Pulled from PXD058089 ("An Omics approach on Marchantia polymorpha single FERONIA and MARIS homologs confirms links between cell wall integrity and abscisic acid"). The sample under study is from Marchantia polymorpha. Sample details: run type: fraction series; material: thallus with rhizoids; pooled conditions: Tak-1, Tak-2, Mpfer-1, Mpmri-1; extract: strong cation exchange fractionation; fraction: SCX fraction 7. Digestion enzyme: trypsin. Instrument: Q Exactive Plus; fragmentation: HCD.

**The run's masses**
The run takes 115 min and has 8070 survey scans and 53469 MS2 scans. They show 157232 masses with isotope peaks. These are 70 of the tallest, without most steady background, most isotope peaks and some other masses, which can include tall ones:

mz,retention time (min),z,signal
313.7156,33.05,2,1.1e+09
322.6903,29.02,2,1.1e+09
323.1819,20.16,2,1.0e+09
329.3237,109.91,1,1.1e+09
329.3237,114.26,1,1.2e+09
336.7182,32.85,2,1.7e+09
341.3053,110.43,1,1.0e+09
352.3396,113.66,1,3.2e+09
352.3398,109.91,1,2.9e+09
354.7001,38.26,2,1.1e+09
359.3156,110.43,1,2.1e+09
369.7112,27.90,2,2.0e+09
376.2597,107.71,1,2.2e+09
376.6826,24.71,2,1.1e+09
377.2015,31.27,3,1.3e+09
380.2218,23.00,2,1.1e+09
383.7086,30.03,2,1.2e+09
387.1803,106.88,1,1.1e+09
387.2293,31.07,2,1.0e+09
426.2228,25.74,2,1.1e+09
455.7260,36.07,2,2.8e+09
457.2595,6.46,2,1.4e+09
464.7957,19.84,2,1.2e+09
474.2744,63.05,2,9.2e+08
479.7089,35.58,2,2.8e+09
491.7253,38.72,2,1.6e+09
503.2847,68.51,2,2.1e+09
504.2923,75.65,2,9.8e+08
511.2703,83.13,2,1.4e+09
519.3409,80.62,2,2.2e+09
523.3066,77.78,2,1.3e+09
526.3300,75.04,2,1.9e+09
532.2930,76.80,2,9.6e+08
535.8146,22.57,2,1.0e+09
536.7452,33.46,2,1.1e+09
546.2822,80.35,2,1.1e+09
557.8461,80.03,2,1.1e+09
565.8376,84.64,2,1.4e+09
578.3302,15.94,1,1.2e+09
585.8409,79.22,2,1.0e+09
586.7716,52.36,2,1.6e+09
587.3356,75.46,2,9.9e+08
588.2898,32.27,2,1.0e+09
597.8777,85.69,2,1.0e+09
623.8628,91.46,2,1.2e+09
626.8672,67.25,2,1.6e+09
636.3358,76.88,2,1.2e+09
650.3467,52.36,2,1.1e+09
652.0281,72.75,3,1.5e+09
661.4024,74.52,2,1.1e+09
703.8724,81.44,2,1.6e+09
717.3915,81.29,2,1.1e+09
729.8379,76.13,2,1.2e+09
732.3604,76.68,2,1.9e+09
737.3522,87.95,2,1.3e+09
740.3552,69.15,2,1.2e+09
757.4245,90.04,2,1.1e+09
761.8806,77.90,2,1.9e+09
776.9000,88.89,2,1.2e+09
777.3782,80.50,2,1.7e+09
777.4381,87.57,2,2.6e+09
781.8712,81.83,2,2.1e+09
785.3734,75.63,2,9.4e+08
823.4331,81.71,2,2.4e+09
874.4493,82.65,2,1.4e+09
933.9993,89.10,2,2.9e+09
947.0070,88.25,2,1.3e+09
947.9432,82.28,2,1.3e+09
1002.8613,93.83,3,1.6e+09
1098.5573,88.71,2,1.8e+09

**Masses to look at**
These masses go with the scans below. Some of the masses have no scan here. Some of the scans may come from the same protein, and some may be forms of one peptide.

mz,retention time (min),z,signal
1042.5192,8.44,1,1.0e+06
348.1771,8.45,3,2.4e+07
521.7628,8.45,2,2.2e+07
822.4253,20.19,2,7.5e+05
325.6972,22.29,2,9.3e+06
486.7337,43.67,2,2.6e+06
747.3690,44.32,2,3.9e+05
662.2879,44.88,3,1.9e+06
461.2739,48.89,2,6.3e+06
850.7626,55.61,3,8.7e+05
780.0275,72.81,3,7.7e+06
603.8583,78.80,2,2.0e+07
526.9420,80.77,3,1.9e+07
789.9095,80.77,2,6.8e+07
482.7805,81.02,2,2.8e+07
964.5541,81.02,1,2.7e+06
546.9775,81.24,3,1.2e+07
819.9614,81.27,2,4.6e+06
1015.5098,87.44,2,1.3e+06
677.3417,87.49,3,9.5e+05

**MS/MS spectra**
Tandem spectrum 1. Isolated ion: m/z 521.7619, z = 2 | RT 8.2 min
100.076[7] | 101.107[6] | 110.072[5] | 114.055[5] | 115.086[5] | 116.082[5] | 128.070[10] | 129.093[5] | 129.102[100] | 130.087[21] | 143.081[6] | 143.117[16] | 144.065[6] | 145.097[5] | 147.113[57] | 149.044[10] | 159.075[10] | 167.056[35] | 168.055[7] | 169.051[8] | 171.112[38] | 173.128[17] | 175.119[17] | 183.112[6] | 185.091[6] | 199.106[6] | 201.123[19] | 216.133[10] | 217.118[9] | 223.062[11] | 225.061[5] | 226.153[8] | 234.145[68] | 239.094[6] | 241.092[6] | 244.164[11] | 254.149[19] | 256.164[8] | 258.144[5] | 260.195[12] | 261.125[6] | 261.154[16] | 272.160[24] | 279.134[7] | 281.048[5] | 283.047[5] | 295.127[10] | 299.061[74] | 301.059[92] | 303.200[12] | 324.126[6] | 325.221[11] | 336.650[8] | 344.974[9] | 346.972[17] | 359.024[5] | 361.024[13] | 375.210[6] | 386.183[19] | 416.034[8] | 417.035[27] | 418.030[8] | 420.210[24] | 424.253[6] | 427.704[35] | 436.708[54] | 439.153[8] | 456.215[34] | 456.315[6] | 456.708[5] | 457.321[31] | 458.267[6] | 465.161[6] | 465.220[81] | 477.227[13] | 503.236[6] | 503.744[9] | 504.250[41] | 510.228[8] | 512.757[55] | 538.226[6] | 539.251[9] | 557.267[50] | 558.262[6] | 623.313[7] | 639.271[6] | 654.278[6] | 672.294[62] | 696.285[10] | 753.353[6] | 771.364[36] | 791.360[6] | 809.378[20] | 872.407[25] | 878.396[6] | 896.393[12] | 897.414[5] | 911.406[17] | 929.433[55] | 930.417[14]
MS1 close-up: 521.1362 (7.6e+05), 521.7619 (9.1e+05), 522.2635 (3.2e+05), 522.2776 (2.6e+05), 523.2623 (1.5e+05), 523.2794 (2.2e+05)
Sequence: LGTVDHGESK
Conf.: 0.99
Protein: NADH dehydrogenase [ubiquinone] 1 alpha subcomplex subunit 6 (AXG93_812s1100, A0A176VZI0)
Annotated peaks:
101.107	imm(K)
110.072	imm(H)
129.102	y1-18
130.087	y1-17
143.117	a2
147.113	y1
159.075	internal GT
171.112	b2
173.128	internal TV-28
183.112	internal TV-18
201.123	internal TV
216.133	y2-18
217.118	y2-17
234.145	y2
244.164	a3
254.149	b3-18
258.144	internal GTV
272.160	b3
279.134	y5^2+
336.650	y6^2+
386.183	y7^2+
420.210	y4
427.704	y8-18^2+
436.708	y8^2+
439.153	internal DHGE
456.215	y9-18^2+
456.708	y9-17^2+
465.220	y9^2+
512.757	precursor-18^2+
539.251	y5-18
557.267	y5
623.313	b6
654.278	y6-18
672.294	y6
753.353	y7-18
771.364	y7
791.360	b8-18
809.378	b8
872.407	y8
878.396	b9-18
929.433	y9

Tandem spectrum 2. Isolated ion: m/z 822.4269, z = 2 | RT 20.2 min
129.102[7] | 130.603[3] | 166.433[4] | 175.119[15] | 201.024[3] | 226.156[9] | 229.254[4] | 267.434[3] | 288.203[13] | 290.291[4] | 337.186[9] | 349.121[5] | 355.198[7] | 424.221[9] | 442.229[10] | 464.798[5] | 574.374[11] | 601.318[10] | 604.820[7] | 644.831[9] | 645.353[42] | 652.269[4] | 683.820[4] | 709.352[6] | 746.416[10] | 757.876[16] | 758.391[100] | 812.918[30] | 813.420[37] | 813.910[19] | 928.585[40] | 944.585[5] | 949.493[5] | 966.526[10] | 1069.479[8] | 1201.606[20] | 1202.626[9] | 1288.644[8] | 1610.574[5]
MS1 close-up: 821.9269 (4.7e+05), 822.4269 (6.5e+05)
Sequence: KPESPGVSDGDKATVR selected as M+1
Conf.: 0.90
Protein: Importin N-terminal domain-containing protein (AXG93_2018s1160, A0A176WD03)
Annotated peaks:
175.119	y1
226.156	b2
337.186	b3-18
355.198	b3
424.221	b4-18
442.229	b4
574.374	y5
601.318	y12^2+
644.831	y13^2+
709.352	y14^2+
746.416	y7
757.876	y15^2+
812.918	precursor-18^2+
813.420	precursor-17^2+
1069.479	b11
1201.606	y12
1288.644	y13

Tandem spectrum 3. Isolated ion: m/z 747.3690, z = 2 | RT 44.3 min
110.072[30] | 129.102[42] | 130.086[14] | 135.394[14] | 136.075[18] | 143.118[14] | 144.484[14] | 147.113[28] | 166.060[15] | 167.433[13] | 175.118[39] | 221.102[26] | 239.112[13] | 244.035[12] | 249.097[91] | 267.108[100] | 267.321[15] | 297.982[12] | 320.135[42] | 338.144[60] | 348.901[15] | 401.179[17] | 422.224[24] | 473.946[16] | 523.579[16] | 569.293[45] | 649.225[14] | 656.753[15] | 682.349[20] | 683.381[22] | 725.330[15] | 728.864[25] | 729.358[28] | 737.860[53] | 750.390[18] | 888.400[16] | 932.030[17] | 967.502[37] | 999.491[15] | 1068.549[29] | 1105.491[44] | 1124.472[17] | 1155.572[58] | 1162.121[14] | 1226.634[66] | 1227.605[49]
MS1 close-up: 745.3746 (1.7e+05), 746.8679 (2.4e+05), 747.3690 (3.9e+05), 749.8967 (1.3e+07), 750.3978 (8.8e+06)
Sequence: EHASTGELVFSSTK selected as M+1
Conf.: 0.99
Protein: 3-oxoacyl-[acyl-carrier-protein] synthase, mitochondrial (AXG93_2507s1110, A0A176W5L2)
Annotated peaks:
110.072	imm(H)
129.102	y1-18
130.086	y1-17
147.113	y1
239.112	a2
249.097	b2-18
267.108	b2
320.135	b3-18
338.144	b3
422.224	y4
569.293	y5
682.349	y13^2+
737.860	precursor-18^2+
967.502	y9
1068.549	y10
1155.572	y11
1226.634	y12

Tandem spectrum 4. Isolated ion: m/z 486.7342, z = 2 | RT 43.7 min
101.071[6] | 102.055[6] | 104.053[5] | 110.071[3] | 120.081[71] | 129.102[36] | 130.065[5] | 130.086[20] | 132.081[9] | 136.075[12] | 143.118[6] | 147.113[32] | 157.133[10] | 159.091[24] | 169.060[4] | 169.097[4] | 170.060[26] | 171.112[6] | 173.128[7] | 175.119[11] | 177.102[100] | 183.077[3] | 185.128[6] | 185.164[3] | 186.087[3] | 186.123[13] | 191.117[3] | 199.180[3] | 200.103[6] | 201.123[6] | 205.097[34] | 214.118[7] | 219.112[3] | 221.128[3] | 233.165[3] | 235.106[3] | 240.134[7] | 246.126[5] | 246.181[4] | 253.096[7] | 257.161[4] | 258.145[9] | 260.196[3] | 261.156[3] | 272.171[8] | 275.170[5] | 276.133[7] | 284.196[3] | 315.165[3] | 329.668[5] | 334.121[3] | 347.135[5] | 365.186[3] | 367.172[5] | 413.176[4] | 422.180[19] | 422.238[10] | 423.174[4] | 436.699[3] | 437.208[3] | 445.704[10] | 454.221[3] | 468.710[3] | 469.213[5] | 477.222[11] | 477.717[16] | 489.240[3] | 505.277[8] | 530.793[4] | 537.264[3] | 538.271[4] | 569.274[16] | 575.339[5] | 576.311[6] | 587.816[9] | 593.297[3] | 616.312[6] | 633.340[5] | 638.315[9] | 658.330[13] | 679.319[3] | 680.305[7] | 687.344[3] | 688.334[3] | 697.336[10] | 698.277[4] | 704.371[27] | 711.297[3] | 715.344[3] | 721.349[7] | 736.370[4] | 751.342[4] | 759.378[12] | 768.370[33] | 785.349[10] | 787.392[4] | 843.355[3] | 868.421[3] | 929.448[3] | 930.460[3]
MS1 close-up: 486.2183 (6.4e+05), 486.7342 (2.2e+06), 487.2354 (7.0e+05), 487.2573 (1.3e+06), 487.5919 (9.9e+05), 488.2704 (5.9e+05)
Sequence: GFAQM(+15.99)FQK
Conf.: 0.99
Protein: Importin N-terminal domain-containing protein (AXG93_2018s1160, A0A176WD03)
Annotated peaks:
101.071	imm(Q)
104.053	imm(M)
120.081	imm(F)
129.102	y1-18
130.086	y1-17
147.113	y1
177.102	a2
205.097	b2
257.161	y2-18
258.145	y2-17
275.170	y2
276.133	b3
422.238	y3
505.277	y4-64
569.274	y4
680.305	y5-17
697.336	y5
704.371	y6-64
751.342	y6-17
768.370	y6

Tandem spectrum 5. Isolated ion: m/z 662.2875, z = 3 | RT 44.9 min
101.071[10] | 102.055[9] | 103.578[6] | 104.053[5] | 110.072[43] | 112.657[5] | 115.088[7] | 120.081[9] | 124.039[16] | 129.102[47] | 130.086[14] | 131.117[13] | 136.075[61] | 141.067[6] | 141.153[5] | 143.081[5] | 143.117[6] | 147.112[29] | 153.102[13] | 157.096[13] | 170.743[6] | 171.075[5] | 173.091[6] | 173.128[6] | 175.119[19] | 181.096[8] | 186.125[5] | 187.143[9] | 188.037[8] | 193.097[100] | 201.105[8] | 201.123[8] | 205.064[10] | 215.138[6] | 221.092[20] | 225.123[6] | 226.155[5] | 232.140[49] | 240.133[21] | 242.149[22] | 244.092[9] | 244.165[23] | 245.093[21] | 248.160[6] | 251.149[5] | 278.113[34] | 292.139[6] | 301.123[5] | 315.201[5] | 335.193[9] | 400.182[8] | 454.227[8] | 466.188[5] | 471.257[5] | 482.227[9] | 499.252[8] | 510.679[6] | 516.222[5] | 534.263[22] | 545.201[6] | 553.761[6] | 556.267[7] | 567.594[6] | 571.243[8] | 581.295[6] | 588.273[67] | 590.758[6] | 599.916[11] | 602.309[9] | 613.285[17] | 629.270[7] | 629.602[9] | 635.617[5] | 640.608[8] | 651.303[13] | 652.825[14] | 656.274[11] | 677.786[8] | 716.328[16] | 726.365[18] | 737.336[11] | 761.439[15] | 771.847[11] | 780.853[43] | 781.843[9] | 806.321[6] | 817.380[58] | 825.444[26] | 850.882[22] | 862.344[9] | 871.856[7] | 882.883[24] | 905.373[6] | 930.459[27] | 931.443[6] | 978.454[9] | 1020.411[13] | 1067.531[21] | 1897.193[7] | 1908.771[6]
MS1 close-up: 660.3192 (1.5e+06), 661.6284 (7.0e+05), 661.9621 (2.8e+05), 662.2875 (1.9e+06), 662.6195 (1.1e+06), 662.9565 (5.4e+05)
Sequence: GYGM(+15.99)SGDAYHITQPSGDGR
Conf.: 0.99
Protein: 3-oxoacyl-[acyl-carrier-protein] synthase, mitochondrial (AXG93_2507s1110, A0A176W5L2)
Annotated peaks:
101.071	imm(Q)
104.053	imm(M)
110.072	imm(H)
136.075	imm(Y)
175.119	y1
187.143	internal IT-28
193.097	a2
205.064	internal GM(+15.99)
215.138	internal IT
221.092	b2
232.140	y2
244.092	internal GDA
251.149	internal HI
278.113	b3
400.182	y8-18^2+
534.263	y10^2+
571.243	y6-17
588.273	y6
656.274	precursor-18^3+
716.328	y7
737.336	y14^2+
771.847	y15-18^2+
780.853	y15^2+
817.380	y8
850.882	y17-64^2+
882.883	y17^2+
930.459	y9
1067.531	y10

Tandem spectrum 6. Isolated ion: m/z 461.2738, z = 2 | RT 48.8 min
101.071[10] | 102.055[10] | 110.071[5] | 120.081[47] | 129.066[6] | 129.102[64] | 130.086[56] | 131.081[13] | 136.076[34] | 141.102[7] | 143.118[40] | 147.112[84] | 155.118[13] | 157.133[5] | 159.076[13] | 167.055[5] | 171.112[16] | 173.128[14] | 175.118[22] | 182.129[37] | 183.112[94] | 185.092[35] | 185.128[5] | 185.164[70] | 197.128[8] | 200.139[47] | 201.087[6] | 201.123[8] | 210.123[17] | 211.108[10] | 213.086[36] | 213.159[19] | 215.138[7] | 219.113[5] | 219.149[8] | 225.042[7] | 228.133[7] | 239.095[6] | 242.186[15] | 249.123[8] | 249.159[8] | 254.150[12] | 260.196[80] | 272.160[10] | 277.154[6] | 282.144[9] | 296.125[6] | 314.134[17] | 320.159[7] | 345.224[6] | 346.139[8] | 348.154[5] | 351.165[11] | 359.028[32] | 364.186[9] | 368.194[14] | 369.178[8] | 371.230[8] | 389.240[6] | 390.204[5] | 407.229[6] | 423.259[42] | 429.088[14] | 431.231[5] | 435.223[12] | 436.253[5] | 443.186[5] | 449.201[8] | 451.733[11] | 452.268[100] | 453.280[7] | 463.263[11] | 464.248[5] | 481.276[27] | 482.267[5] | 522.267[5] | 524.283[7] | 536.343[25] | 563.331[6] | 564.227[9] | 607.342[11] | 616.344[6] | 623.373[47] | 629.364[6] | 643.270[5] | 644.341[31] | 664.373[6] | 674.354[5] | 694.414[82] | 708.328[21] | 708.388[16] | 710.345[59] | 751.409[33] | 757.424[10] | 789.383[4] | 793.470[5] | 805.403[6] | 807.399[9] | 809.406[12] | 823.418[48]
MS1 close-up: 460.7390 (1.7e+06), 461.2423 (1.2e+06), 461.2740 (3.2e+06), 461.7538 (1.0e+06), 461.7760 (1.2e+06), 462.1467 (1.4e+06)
Sequence: QVASIYLK
Conf.: 0.99
Protein: Importin N-terminal domain-containing protein (AXG93_2018s1160, A0A176WD03)
Annotated peaks:
101.071	a1
129.102	y1-18
130.086	y1-17
136.076	imm(Y)
147.112	y1
200.139	a2
210.123	b2-18
211.108	b2-17
228.133	b2
242.186	y2-18
254.150	internal ASI-18
260.196	y2
272.160	internal ASI
282.144	b3-17
364.186	internal SIY
368.194	b4-18
369.178	b4-17
371.230	internal VASI
423.259	y3
435.223	internal ASIY
452.268	precursor-18^2+
481.276	b5-18
536.343	y4
623.373	y5
644.341	b6-18
694.414	y6
757.424	b7-18

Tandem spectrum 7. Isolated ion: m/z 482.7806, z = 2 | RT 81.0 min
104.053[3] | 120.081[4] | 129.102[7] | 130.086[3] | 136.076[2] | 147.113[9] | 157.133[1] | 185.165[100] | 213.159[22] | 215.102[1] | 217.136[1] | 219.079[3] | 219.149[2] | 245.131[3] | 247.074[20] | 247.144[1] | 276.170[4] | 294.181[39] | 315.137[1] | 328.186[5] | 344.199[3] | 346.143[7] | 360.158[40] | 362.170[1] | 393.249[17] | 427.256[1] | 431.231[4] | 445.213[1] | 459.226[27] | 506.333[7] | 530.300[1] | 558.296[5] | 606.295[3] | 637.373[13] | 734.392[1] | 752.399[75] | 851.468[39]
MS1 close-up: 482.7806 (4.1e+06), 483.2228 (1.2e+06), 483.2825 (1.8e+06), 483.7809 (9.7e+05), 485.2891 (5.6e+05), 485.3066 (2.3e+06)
Sequence: IVDMLVFK
Conf.: 0.99
Protein: NADH dehydrogenase [ubiquinone] 1 alpha subcomplex subunit 6 (AXG93_812s1100, A0A176VZI0)
Annotated peaks:
104.053	imm(M)
120.081	imm(F)
129.102	y1-18
130.086	y1-17
147.113	y1
185.165	a2
213.159	b2
215.102	internal VD
217.136	internal ML-28
219.079	internal DM-28
219.149	internal VF-28
245.131	internal ML
247.074	internal DM
247.144	internal VF
276.170	y2-18
294.181	y2
328.186	b3
344.199	internal MLV
346.143	internal VDM
360.158	internal DML
393.249	y3
431.231	a4
459.226	b4
506.333	y4
637.373	y5
734.392	y6-18
752.399	y6
851.468	y7

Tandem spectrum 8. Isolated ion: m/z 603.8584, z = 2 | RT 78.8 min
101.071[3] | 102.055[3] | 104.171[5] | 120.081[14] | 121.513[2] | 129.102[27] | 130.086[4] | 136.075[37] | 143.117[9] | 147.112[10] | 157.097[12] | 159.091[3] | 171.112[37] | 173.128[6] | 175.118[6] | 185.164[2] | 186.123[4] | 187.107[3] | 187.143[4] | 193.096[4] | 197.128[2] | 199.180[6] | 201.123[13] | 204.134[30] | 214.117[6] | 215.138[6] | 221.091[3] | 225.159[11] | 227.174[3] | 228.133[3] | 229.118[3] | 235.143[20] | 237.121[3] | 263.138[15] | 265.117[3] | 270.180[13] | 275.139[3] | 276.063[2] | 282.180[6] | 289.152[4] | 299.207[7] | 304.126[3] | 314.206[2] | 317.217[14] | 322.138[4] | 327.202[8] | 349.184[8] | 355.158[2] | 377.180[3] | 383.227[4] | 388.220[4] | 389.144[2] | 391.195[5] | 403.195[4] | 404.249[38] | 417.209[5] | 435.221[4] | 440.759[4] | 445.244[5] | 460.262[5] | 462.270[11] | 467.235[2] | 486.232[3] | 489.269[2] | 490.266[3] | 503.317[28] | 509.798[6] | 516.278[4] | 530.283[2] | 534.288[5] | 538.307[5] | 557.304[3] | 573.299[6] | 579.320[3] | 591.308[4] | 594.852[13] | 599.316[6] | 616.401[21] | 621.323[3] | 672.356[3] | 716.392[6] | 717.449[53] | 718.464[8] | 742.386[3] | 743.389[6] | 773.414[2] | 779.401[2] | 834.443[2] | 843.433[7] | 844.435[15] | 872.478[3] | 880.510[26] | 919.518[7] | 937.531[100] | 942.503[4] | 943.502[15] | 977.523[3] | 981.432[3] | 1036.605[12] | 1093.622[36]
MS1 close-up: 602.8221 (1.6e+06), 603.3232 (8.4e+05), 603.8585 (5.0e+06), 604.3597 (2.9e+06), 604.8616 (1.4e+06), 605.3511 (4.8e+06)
Sequence: IGVFSTVDIKK
Conf.: 0.65
Protein: Histone-lysine N-methyltransferase (Mp_1g06040, A0AAF6AM11), if the peptide is right
Annotated peaks:
120.081	imm(F)
129.102	y1-18
130.086	y1-17
143.117	a2
147.112	y1
171.112	b2
270.180	b3
391.195	internal GVFS
435.221	internal VFST
460.262	y8-18^2+
503.317	y4
509.798	y9-18^2+
538.307	y10-18^2+
594.852	precursor-18^2+
919.518	y8-18
937.531	y8
1036.605	y9
1093.622	y10

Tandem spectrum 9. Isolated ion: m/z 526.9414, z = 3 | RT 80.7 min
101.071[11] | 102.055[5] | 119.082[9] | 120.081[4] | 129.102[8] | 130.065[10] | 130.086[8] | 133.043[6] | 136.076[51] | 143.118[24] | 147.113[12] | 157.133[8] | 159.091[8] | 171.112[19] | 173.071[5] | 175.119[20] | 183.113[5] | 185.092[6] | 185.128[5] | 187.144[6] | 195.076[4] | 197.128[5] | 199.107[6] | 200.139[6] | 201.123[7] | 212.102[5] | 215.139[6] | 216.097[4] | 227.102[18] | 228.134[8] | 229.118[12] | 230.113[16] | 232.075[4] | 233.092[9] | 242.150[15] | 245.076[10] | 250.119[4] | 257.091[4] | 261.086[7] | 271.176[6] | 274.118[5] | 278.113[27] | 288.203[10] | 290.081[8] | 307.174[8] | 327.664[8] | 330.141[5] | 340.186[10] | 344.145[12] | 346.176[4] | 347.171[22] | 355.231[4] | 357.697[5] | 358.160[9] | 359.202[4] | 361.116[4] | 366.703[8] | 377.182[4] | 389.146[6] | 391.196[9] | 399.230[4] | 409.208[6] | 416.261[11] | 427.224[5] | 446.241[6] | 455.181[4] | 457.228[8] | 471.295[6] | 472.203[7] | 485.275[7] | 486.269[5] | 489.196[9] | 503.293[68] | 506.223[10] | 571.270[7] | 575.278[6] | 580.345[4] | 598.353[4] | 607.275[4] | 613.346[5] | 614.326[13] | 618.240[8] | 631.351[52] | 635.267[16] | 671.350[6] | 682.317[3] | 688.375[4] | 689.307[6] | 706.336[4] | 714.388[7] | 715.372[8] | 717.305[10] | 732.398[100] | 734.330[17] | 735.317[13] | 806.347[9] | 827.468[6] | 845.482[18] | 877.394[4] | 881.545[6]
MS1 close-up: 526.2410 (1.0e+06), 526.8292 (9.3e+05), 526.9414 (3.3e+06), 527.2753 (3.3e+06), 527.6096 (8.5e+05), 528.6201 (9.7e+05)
Sequence: YNLDEVITQSQLR
Conf.: 0.99
Protein: NADH dehydrogenase [ubiquinone] 1 alpha subcomplex subunit 6 (AXG93_812s1100, A0A176VZI0)
Annotated peaks:
101.071	imm(Q)
102.055	imm(E)
136.076	imm(Y)
175.119	y1
187.144	internal IT-28
197.128	internal IT-18
200.139	internal NL-28
201.123	internal LD-28
212.102	internal TQ-18
215.139	internal IT
216.097	internal QS
228.134	internal NL
229.118	internal LD
230.113	internal TQ
242.150	internal QL
245.076	internal DE
250.119	a2
261.086	b2-17
271.176	y2-17
278.113	b2
288.203	y2
307.174	y5-18^2+
344.145	internal DEV
357.697	y6-18^2+
358.160	internal LDE
366.703	y6^2+
391.196	b3
399.230	y3-17
416.261	y3
457.228	internal LDEV
472.203	internal NLDE
486.269	y4-17
489.196	b4-17
503.293	y4
506.223	b4
607.275	a5
613.346	y5-18
614.326	y5-17
618.240	b5-17
631.351	y5
635.267	b5
706.336	a6
714.388	y6-18
715.372	y6-17
717.305	b6-17
732.398	y6
734.330	b6
827.468	y7-18
845.482	y7

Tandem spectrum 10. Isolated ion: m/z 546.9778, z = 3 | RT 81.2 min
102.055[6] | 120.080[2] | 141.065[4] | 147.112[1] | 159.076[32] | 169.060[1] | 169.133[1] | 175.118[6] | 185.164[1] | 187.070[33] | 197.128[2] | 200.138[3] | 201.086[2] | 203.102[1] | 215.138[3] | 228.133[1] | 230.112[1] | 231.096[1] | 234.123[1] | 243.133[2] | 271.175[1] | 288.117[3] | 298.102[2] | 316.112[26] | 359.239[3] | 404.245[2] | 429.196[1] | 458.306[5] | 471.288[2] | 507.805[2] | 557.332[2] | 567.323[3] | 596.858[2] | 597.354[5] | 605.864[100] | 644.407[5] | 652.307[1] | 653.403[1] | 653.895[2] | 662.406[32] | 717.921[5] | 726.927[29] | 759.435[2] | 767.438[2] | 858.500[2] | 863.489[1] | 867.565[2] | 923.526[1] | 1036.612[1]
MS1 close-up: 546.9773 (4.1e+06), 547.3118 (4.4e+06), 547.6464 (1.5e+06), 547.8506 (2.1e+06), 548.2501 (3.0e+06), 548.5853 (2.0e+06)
Sequence: DAELPVRVDSVVALR
Conf.: 0.99
Protein: Importin N-terminal domain-containing protein (AXG93_2018s1160, A0A176WD03)
Annotated peaks:
102.055	imm(E)
159.076	a2
169.060	b2-18
169.133	internal PV-28
175.118	y1
187.070	b2
197.128	internal PV
201.086	internal AE
215.138	internal EL-28
243.133	internal EL
271.175	y2-17
288.117	a3
298.102	b3-18
316.112	b3
359.239	y3
429.196	b4
458.306	y4
507.805	y9^2+
557.332	y10^2+
567.323	internal PVRVD
596.858	y11-18^2+
597.354	y11-17^2+
605.864	y11^2+
644.407	y6
653.403	y12-18^2+
653.895	y12-17^2+
662.406	y12^2+
717.921	y13-18^2+
726.927	y13^2+
759.435	y7
858.500	y8

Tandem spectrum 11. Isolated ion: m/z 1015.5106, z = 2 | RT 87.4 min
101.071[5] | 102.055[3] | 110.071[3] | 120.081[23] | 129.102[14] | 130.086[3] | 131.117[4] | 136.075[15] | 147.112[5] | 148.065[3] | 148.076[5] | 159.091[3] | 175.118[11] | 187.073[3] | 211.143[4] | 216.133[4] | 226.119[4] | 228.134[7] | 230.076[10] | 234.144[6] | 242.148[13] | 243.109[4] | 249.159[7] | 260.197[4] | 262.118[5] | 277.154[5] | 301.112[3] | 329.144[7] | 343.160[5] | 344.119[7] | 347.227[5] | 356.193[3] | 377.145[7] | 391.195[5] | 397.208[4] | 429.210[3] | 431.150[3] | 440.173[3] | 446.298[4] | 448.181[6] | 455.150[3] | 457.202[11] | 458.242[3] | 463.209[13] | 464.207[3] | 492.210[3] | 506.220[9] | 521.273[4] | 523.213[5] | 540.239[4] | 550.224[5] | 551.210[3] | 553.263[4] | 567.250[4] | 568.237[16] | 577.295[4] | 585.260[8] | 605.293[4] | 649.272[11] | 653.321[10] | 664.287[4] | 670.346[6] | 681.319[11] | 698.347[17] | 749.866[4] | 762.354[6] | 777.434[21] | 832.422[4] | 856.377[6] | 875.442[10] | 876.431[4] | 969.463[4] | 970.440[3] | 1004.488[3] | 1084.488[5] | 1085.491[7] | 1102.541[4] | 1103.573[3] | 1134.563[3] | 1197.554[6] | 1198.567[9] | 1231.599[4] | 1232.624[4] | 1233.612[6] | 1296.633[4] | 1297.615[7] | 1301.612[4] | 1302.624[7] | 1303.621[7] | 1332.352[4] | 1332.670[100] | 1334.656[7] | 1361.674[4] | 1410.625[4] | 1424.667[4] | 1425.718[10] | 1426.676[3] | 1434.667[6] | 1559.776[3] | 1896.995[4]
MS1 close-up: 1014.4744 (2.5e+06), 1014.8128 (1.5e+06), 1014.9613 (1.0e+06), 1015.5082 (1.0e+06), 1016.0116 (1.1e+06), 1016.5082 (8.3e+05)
Sequence: LQNDNIPFNVLIADC(+57.02)GAR
Conf.: 0.99
Protein: GDP-D-glucose phosphorylase 1 (AXG93_4620s2060, A0A176VYE5)
Annotated peaks:
101.071	imm(Q)
120.081	imm(F)
175.118	y1
242.148	b2
343.160	internal DNI
344.119	internal NDN
356.193	b3
457.202	internal NDNI
458.242	internal PFNV
463.209	y4
567.250	b5-18
568.237	b5-17
585.260	b5
649.272	y6
670.346	a6
681.319	b6-17
698.347	b6
762.354	y7
875.442	y8
1332.670	y12
1559.776	y14

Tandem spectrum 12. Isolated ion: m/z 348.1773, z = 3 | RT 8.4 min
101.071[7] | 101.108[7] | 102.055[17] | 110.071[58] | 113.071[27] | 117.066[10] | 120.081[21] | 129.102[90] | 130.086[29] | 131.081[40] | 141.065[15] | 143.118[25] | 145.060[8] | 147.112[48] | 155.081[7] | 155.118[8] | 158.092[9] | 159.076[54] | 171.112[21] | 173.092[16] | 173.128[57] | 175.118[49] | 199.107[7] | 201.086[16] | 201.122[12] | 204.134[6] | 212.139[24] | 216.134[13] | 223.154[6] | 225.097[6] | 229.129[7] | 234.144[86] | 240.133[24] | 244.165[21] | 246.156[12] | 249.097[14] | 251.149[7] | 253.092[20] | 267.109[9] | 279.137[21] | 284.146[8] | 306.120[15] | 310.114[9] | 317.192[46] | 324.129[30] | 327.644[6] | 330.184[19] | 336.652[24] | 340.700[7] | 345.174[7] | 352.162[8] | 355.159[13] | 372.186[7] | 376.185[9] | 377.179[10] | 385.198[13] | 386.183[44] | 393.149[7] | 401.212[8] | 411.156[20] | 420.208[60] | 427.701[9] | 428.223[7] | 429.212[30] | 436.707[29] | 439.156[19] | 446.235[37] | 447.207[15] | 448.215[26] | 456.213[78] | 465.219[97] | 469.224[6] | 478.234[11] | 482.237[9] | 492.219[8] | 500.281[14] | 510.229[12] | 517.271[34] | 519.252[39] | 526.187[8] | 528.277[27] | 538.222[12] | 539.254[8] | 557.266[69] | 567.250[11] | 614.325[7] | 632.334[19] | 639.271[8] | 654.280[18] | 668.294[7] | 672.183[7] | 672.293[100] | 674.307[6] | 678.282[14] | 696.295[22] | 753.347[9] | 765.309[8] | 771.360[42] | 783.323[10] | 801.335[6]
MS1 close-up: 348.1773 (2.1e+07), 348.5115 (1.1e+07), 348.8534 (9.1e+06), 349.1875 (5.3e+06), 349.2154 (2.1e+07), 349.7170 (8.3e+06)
Same neutral mass as scan 1, in a different charge state and at about the same time. Recurring here: that scan's y5, y5^2+, y6, y6^2+, y7, y7^2+, y8^2+ and y9^2+.
Sequence: LGTVDHGESK
Conf.: 0.99
Protein: NADH dehydrogenase [ubiquinone] 1 alpha subcomplex subunit 6 (AXG93_812s1100, A0A176VZI0)
Annotated peaks:
101.108	imm(K)
102.055	imm(E)
110.071	imm(H)
129.102	y1-18
130.086	y1-17
131.081	internal GT-28
141.065	internal GT-18
143.118	a2
147.112	y1
159.076	internal GT
171.112	b2
173.092	y3-18^2+
173.128	internal TV-28
201.122	internal TV
216.134	y2-18
225.097	internal DH-28
234.144	y2
244.165	a3
253.092	internal DH
279.137	y5^2+
306.120	internal HGE-18
310.114	internal DHG
324.129	internal HGE
327.644	y6-18^2+
336.652	y6^2+
345.174	y3-18
352.162	internal VDH
377.179	y7-18^2+
386.183	y7^2+
420.208	y4
427.701	y8-18^2+
436.707	y8^2+
439.156	internal DHGE
456.213	y9-18^2+
465.219	y9^2+
539.254	y5-18
557.266	y5
654.280	y6-18
672.293	y6
753.347	y7-18
771.360	y7

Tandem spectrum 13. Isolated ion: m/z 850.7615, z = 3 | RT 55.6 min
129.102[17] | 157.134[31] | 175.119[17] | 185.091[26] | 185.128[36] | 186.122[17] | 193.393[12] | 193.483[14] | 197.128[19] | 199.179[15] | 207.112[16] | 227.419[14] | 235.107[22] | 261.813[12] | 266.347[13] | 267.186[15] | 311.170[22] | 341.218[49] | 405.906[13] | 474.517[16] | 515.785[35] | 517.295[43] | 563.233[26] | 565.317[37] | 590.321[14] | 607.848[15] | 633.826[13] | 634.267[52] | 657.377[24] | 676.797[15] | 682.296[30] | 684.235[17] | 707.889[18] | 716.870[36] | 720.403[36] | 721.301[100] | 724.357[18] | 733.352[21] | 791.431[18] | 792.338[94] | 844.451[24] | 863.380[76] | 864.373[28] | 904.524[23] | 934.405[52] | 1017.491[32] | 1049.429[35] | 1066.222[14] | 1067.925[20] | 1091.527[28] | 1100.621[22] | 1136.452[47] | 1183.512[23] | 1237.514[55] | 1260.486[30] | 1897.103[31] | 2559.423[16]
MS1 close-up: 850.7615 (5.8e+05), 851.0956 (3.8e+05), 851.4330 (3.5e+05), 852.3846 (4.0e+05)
Sequence: IAPSPNKPVPVNVTSDAAASANC(+57.02)NR
Conf.: 0.99
Protein: CHORD domain-containing protein (AXG93_4548s1210, A0A176W9T2)
Annotated peaks:
157.134	a2
175.119	y1
185.091	internal PS
185.128	b2
197.128	internal PV
311.170	internal PVN
563.233	y4
607.848	b12^2+
634.267	y5
657.377	b13^2+
707.889	b14^2+
721.301	y6
792.338	y7
844.451	b17^2+
863.380	y8
904.524	b9
934.405	y9
1049.429	y10
1091.527	y21^2+
1100.621	b11
1136.452	y11
1237.514	y12

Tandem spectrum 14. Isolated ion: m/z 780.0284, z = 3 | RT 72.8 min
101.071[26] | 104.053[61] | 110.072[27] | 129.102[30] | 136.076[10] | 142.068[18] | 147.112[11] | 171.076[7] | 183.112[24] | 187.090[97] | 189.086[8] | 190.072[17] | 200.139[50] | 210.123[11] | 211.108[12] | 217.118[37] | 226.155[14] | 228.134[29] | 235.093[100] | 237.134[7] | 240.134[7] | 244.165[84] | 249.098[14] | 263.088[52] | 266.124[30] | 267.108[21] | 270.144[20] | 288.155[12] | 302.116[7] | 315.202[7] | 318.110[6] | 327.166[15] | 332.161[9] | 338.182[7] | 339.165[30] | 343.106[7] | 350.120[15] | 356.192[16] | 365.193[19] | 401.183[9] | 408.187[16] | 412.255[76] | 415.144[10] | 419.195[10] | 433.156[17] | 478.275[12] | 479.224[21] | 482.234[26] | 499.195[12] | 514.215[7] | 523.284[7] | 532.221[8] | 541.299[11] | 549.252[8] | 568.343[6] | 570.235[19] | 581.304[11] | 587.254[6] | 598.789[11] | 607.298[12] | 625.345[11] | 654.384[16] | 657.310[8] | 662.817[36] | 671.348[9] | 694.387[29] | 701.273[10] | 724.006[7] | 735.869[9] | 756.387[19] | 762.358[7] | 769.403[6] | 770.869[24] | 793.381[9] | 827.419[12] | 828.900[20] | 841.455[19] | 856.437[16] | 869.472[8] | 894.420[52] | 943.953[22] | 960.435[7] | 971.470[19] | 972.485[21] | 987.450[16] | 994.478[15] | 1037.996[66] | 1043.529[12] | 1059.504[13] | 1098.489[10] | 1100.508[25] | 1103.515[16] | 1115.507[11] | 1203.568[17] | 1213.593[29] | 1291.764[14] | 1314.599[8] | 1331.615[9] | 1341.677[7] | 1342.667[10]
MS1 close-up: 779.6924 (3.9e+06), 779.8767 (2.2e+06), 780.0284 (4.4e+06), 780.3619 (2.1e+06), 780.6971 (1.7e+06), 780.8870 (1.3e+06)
Sequence: MMSTVMADEKLEDSDIEPAPK selected as M+1
Conf.: 0.99
Protein: Importin N-terminal domain-containing protein (AXG93_2018s1160, A0A176WD03)
Annotated peaks:
104.053	imm(M)
129.102	y1-18
147.112	y1
171.076	internal ST-18
189.086	internal ST
226.155	y2-18
235.093	a2
244.165	y2
263.088	b2
270.144	internal STV-18
288.155	internal STV
315.202	y3
318.110	internal MAD
332.161	internal TVM
350.120	b3
412.255	y4
419.195	internal MSTV
433.156	b4-18
523.284	y5-18
532.221	b5-18
541.299	y5
598.789	y11-17^2+
607.298	y11^2+
654.384	y6
671.348	y12^2+
735.869	y13^2+
769.403	y7
793.381	y14^2+
828.900	y15^2+
856.437	y8
894.420	y16^2+
943.953	y17^2+
971.470	y9
994.478	y18^2+
1037.996	y19^2+
1100.508	y10
1103.515	y20^2+
1213.593	y11
1341.677	y12

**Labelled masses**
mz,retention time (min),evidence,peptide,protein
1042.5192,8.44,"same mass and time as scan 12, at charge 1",LGTVDHGESK,NADH dehydrogenase [ubiquinone] 1 alpha subcomplex subunit 6 (A0A176VZI0)
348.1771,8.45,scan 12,LGTVDHGESK,NADH dehydrogenase [ubiquinone] 1 alpha subcomplex subunit 6 (A0A176VZI0)
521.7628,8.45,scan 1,LGTVDHGESK,NADH dehydrogenase [ubiquinone] 1 alpha subcomplex subunit 6 (A0A176VZI0)
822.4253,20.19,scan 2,KPESPGVSDGDKATVR selected as M+1,Importin N-terminal domain-containing protein (A0A176WD03)
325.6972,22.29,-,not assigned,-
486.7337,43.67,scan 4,GFAQM(+15.99)FQK,Importin N-terminal domain-containing protein (A0A176WD03)
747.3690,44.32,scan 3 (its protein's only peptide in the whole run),EHASTGELVFSSTK selected as M+1,"3-oxoacyl-[acyl-carrier-protein] synthase, mitochondrial (A0A176W5L2) (rests on one peptide)"
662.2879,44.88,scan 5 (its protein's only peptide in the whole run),GYGM(+15.99)SGDAYHITQPSGDGR,"3-oxoacyl-[acyl-carrier-protein] synthase, mitochondrial (A0A176W5L2) (rests on one peptide)"
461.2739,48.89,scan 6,QVASIYLK,Importin N-terminal domain-containing protein (A0A176WD03)
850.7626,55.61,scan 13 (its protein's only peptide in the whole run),IAPSPNKPVPVNVTSDAAASANC(+57.02)NR,CHORD domain-containing protein (A0A176W9T2) (rests on one peptide)
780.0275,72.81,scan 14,MMSTVMADEKLEDSDIEPAPK selected as M+1,Importin N-terminal domain-containing protein (A0A176WD03)
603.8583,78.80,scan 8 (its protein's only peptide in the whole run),IGVFSTVDIKK (uncertain),"Histone-lysine N-methyltransferase (A0AAF6AM11), if the peptide is right (rests on one peptide)"
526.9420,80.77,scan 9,YNLDEVITQSQLR,NADH dehydrogenase [ubiquinone] 1 alpha subcomplex subunit 6 (A0A176VZI0)
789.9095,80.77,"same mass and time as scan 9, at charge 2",YNLDEVITQSQLR,NADH dehydrogenase [ubiquinone] 1 alpha subcomplex subunit 6 (A0A176VZI0)
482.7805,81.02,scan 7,IVDMLVFK,NADH dehydrogenase [ubiquinone] 1 alpha subcomplex subunit 6 (A0A176VZI0)
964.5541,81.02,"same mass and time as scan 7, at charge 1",IVDMLVFK,NADH dehydrogenase [ubiquinone] 1 alpha subcomplex subunit 6 (A0A176VZI0)
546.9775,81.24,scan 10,DAELPVRVDSVVALR,Importin N-terminal domain-containing protein (A0A176WD03)
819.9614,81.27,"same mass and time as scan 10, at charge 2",DAELPVRVDSVVALR,Importin N-terminal domain-containing protein (A0A176WD03)
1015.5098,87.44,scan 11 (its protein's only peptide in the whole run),LQNDNIPFNVLIADC(+57.02)GAR,GDP-D-glucose phosphorylase 1 (A0A176VYE5) (rests on one peptide)
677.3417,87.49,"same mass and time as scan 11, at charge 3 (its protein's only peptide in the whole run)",LQNDNIPFNVLIADC(+57.02)GAR,GDP-D-glucose phosphorylase 1 (A0A176VYE5) (rests on one peptide)

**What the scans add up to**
- Scans 1, 7, 9 and 12: 3 peptides of NADH dehydrogenase [ubiquinone] 1 alpha subcomplex subunit 6 (AXG93_812s1100, A0A176VZI0). These scans cover residues 45-57, 75-82 and 117-126 of its 137 residues.
- Scans 2, 4, 6, 10 and 14: 5 peptides of Importin N-terminal domain-containing protein (AXG93_2018s1160, A0A176WD03). These scans cover residues 317-324, 335-350, 547-554, 774-788 and 991-1011 of its 1319 residues.
- Scans 3 and 5: 2 peptides of 3-oxoacyl-[acyl-carrier-protein] synthase, mitochondrial (AXG93_2507s1110, A0A176W5L2). These scans cover residues 329-347 and 394-407 of its 484 residues.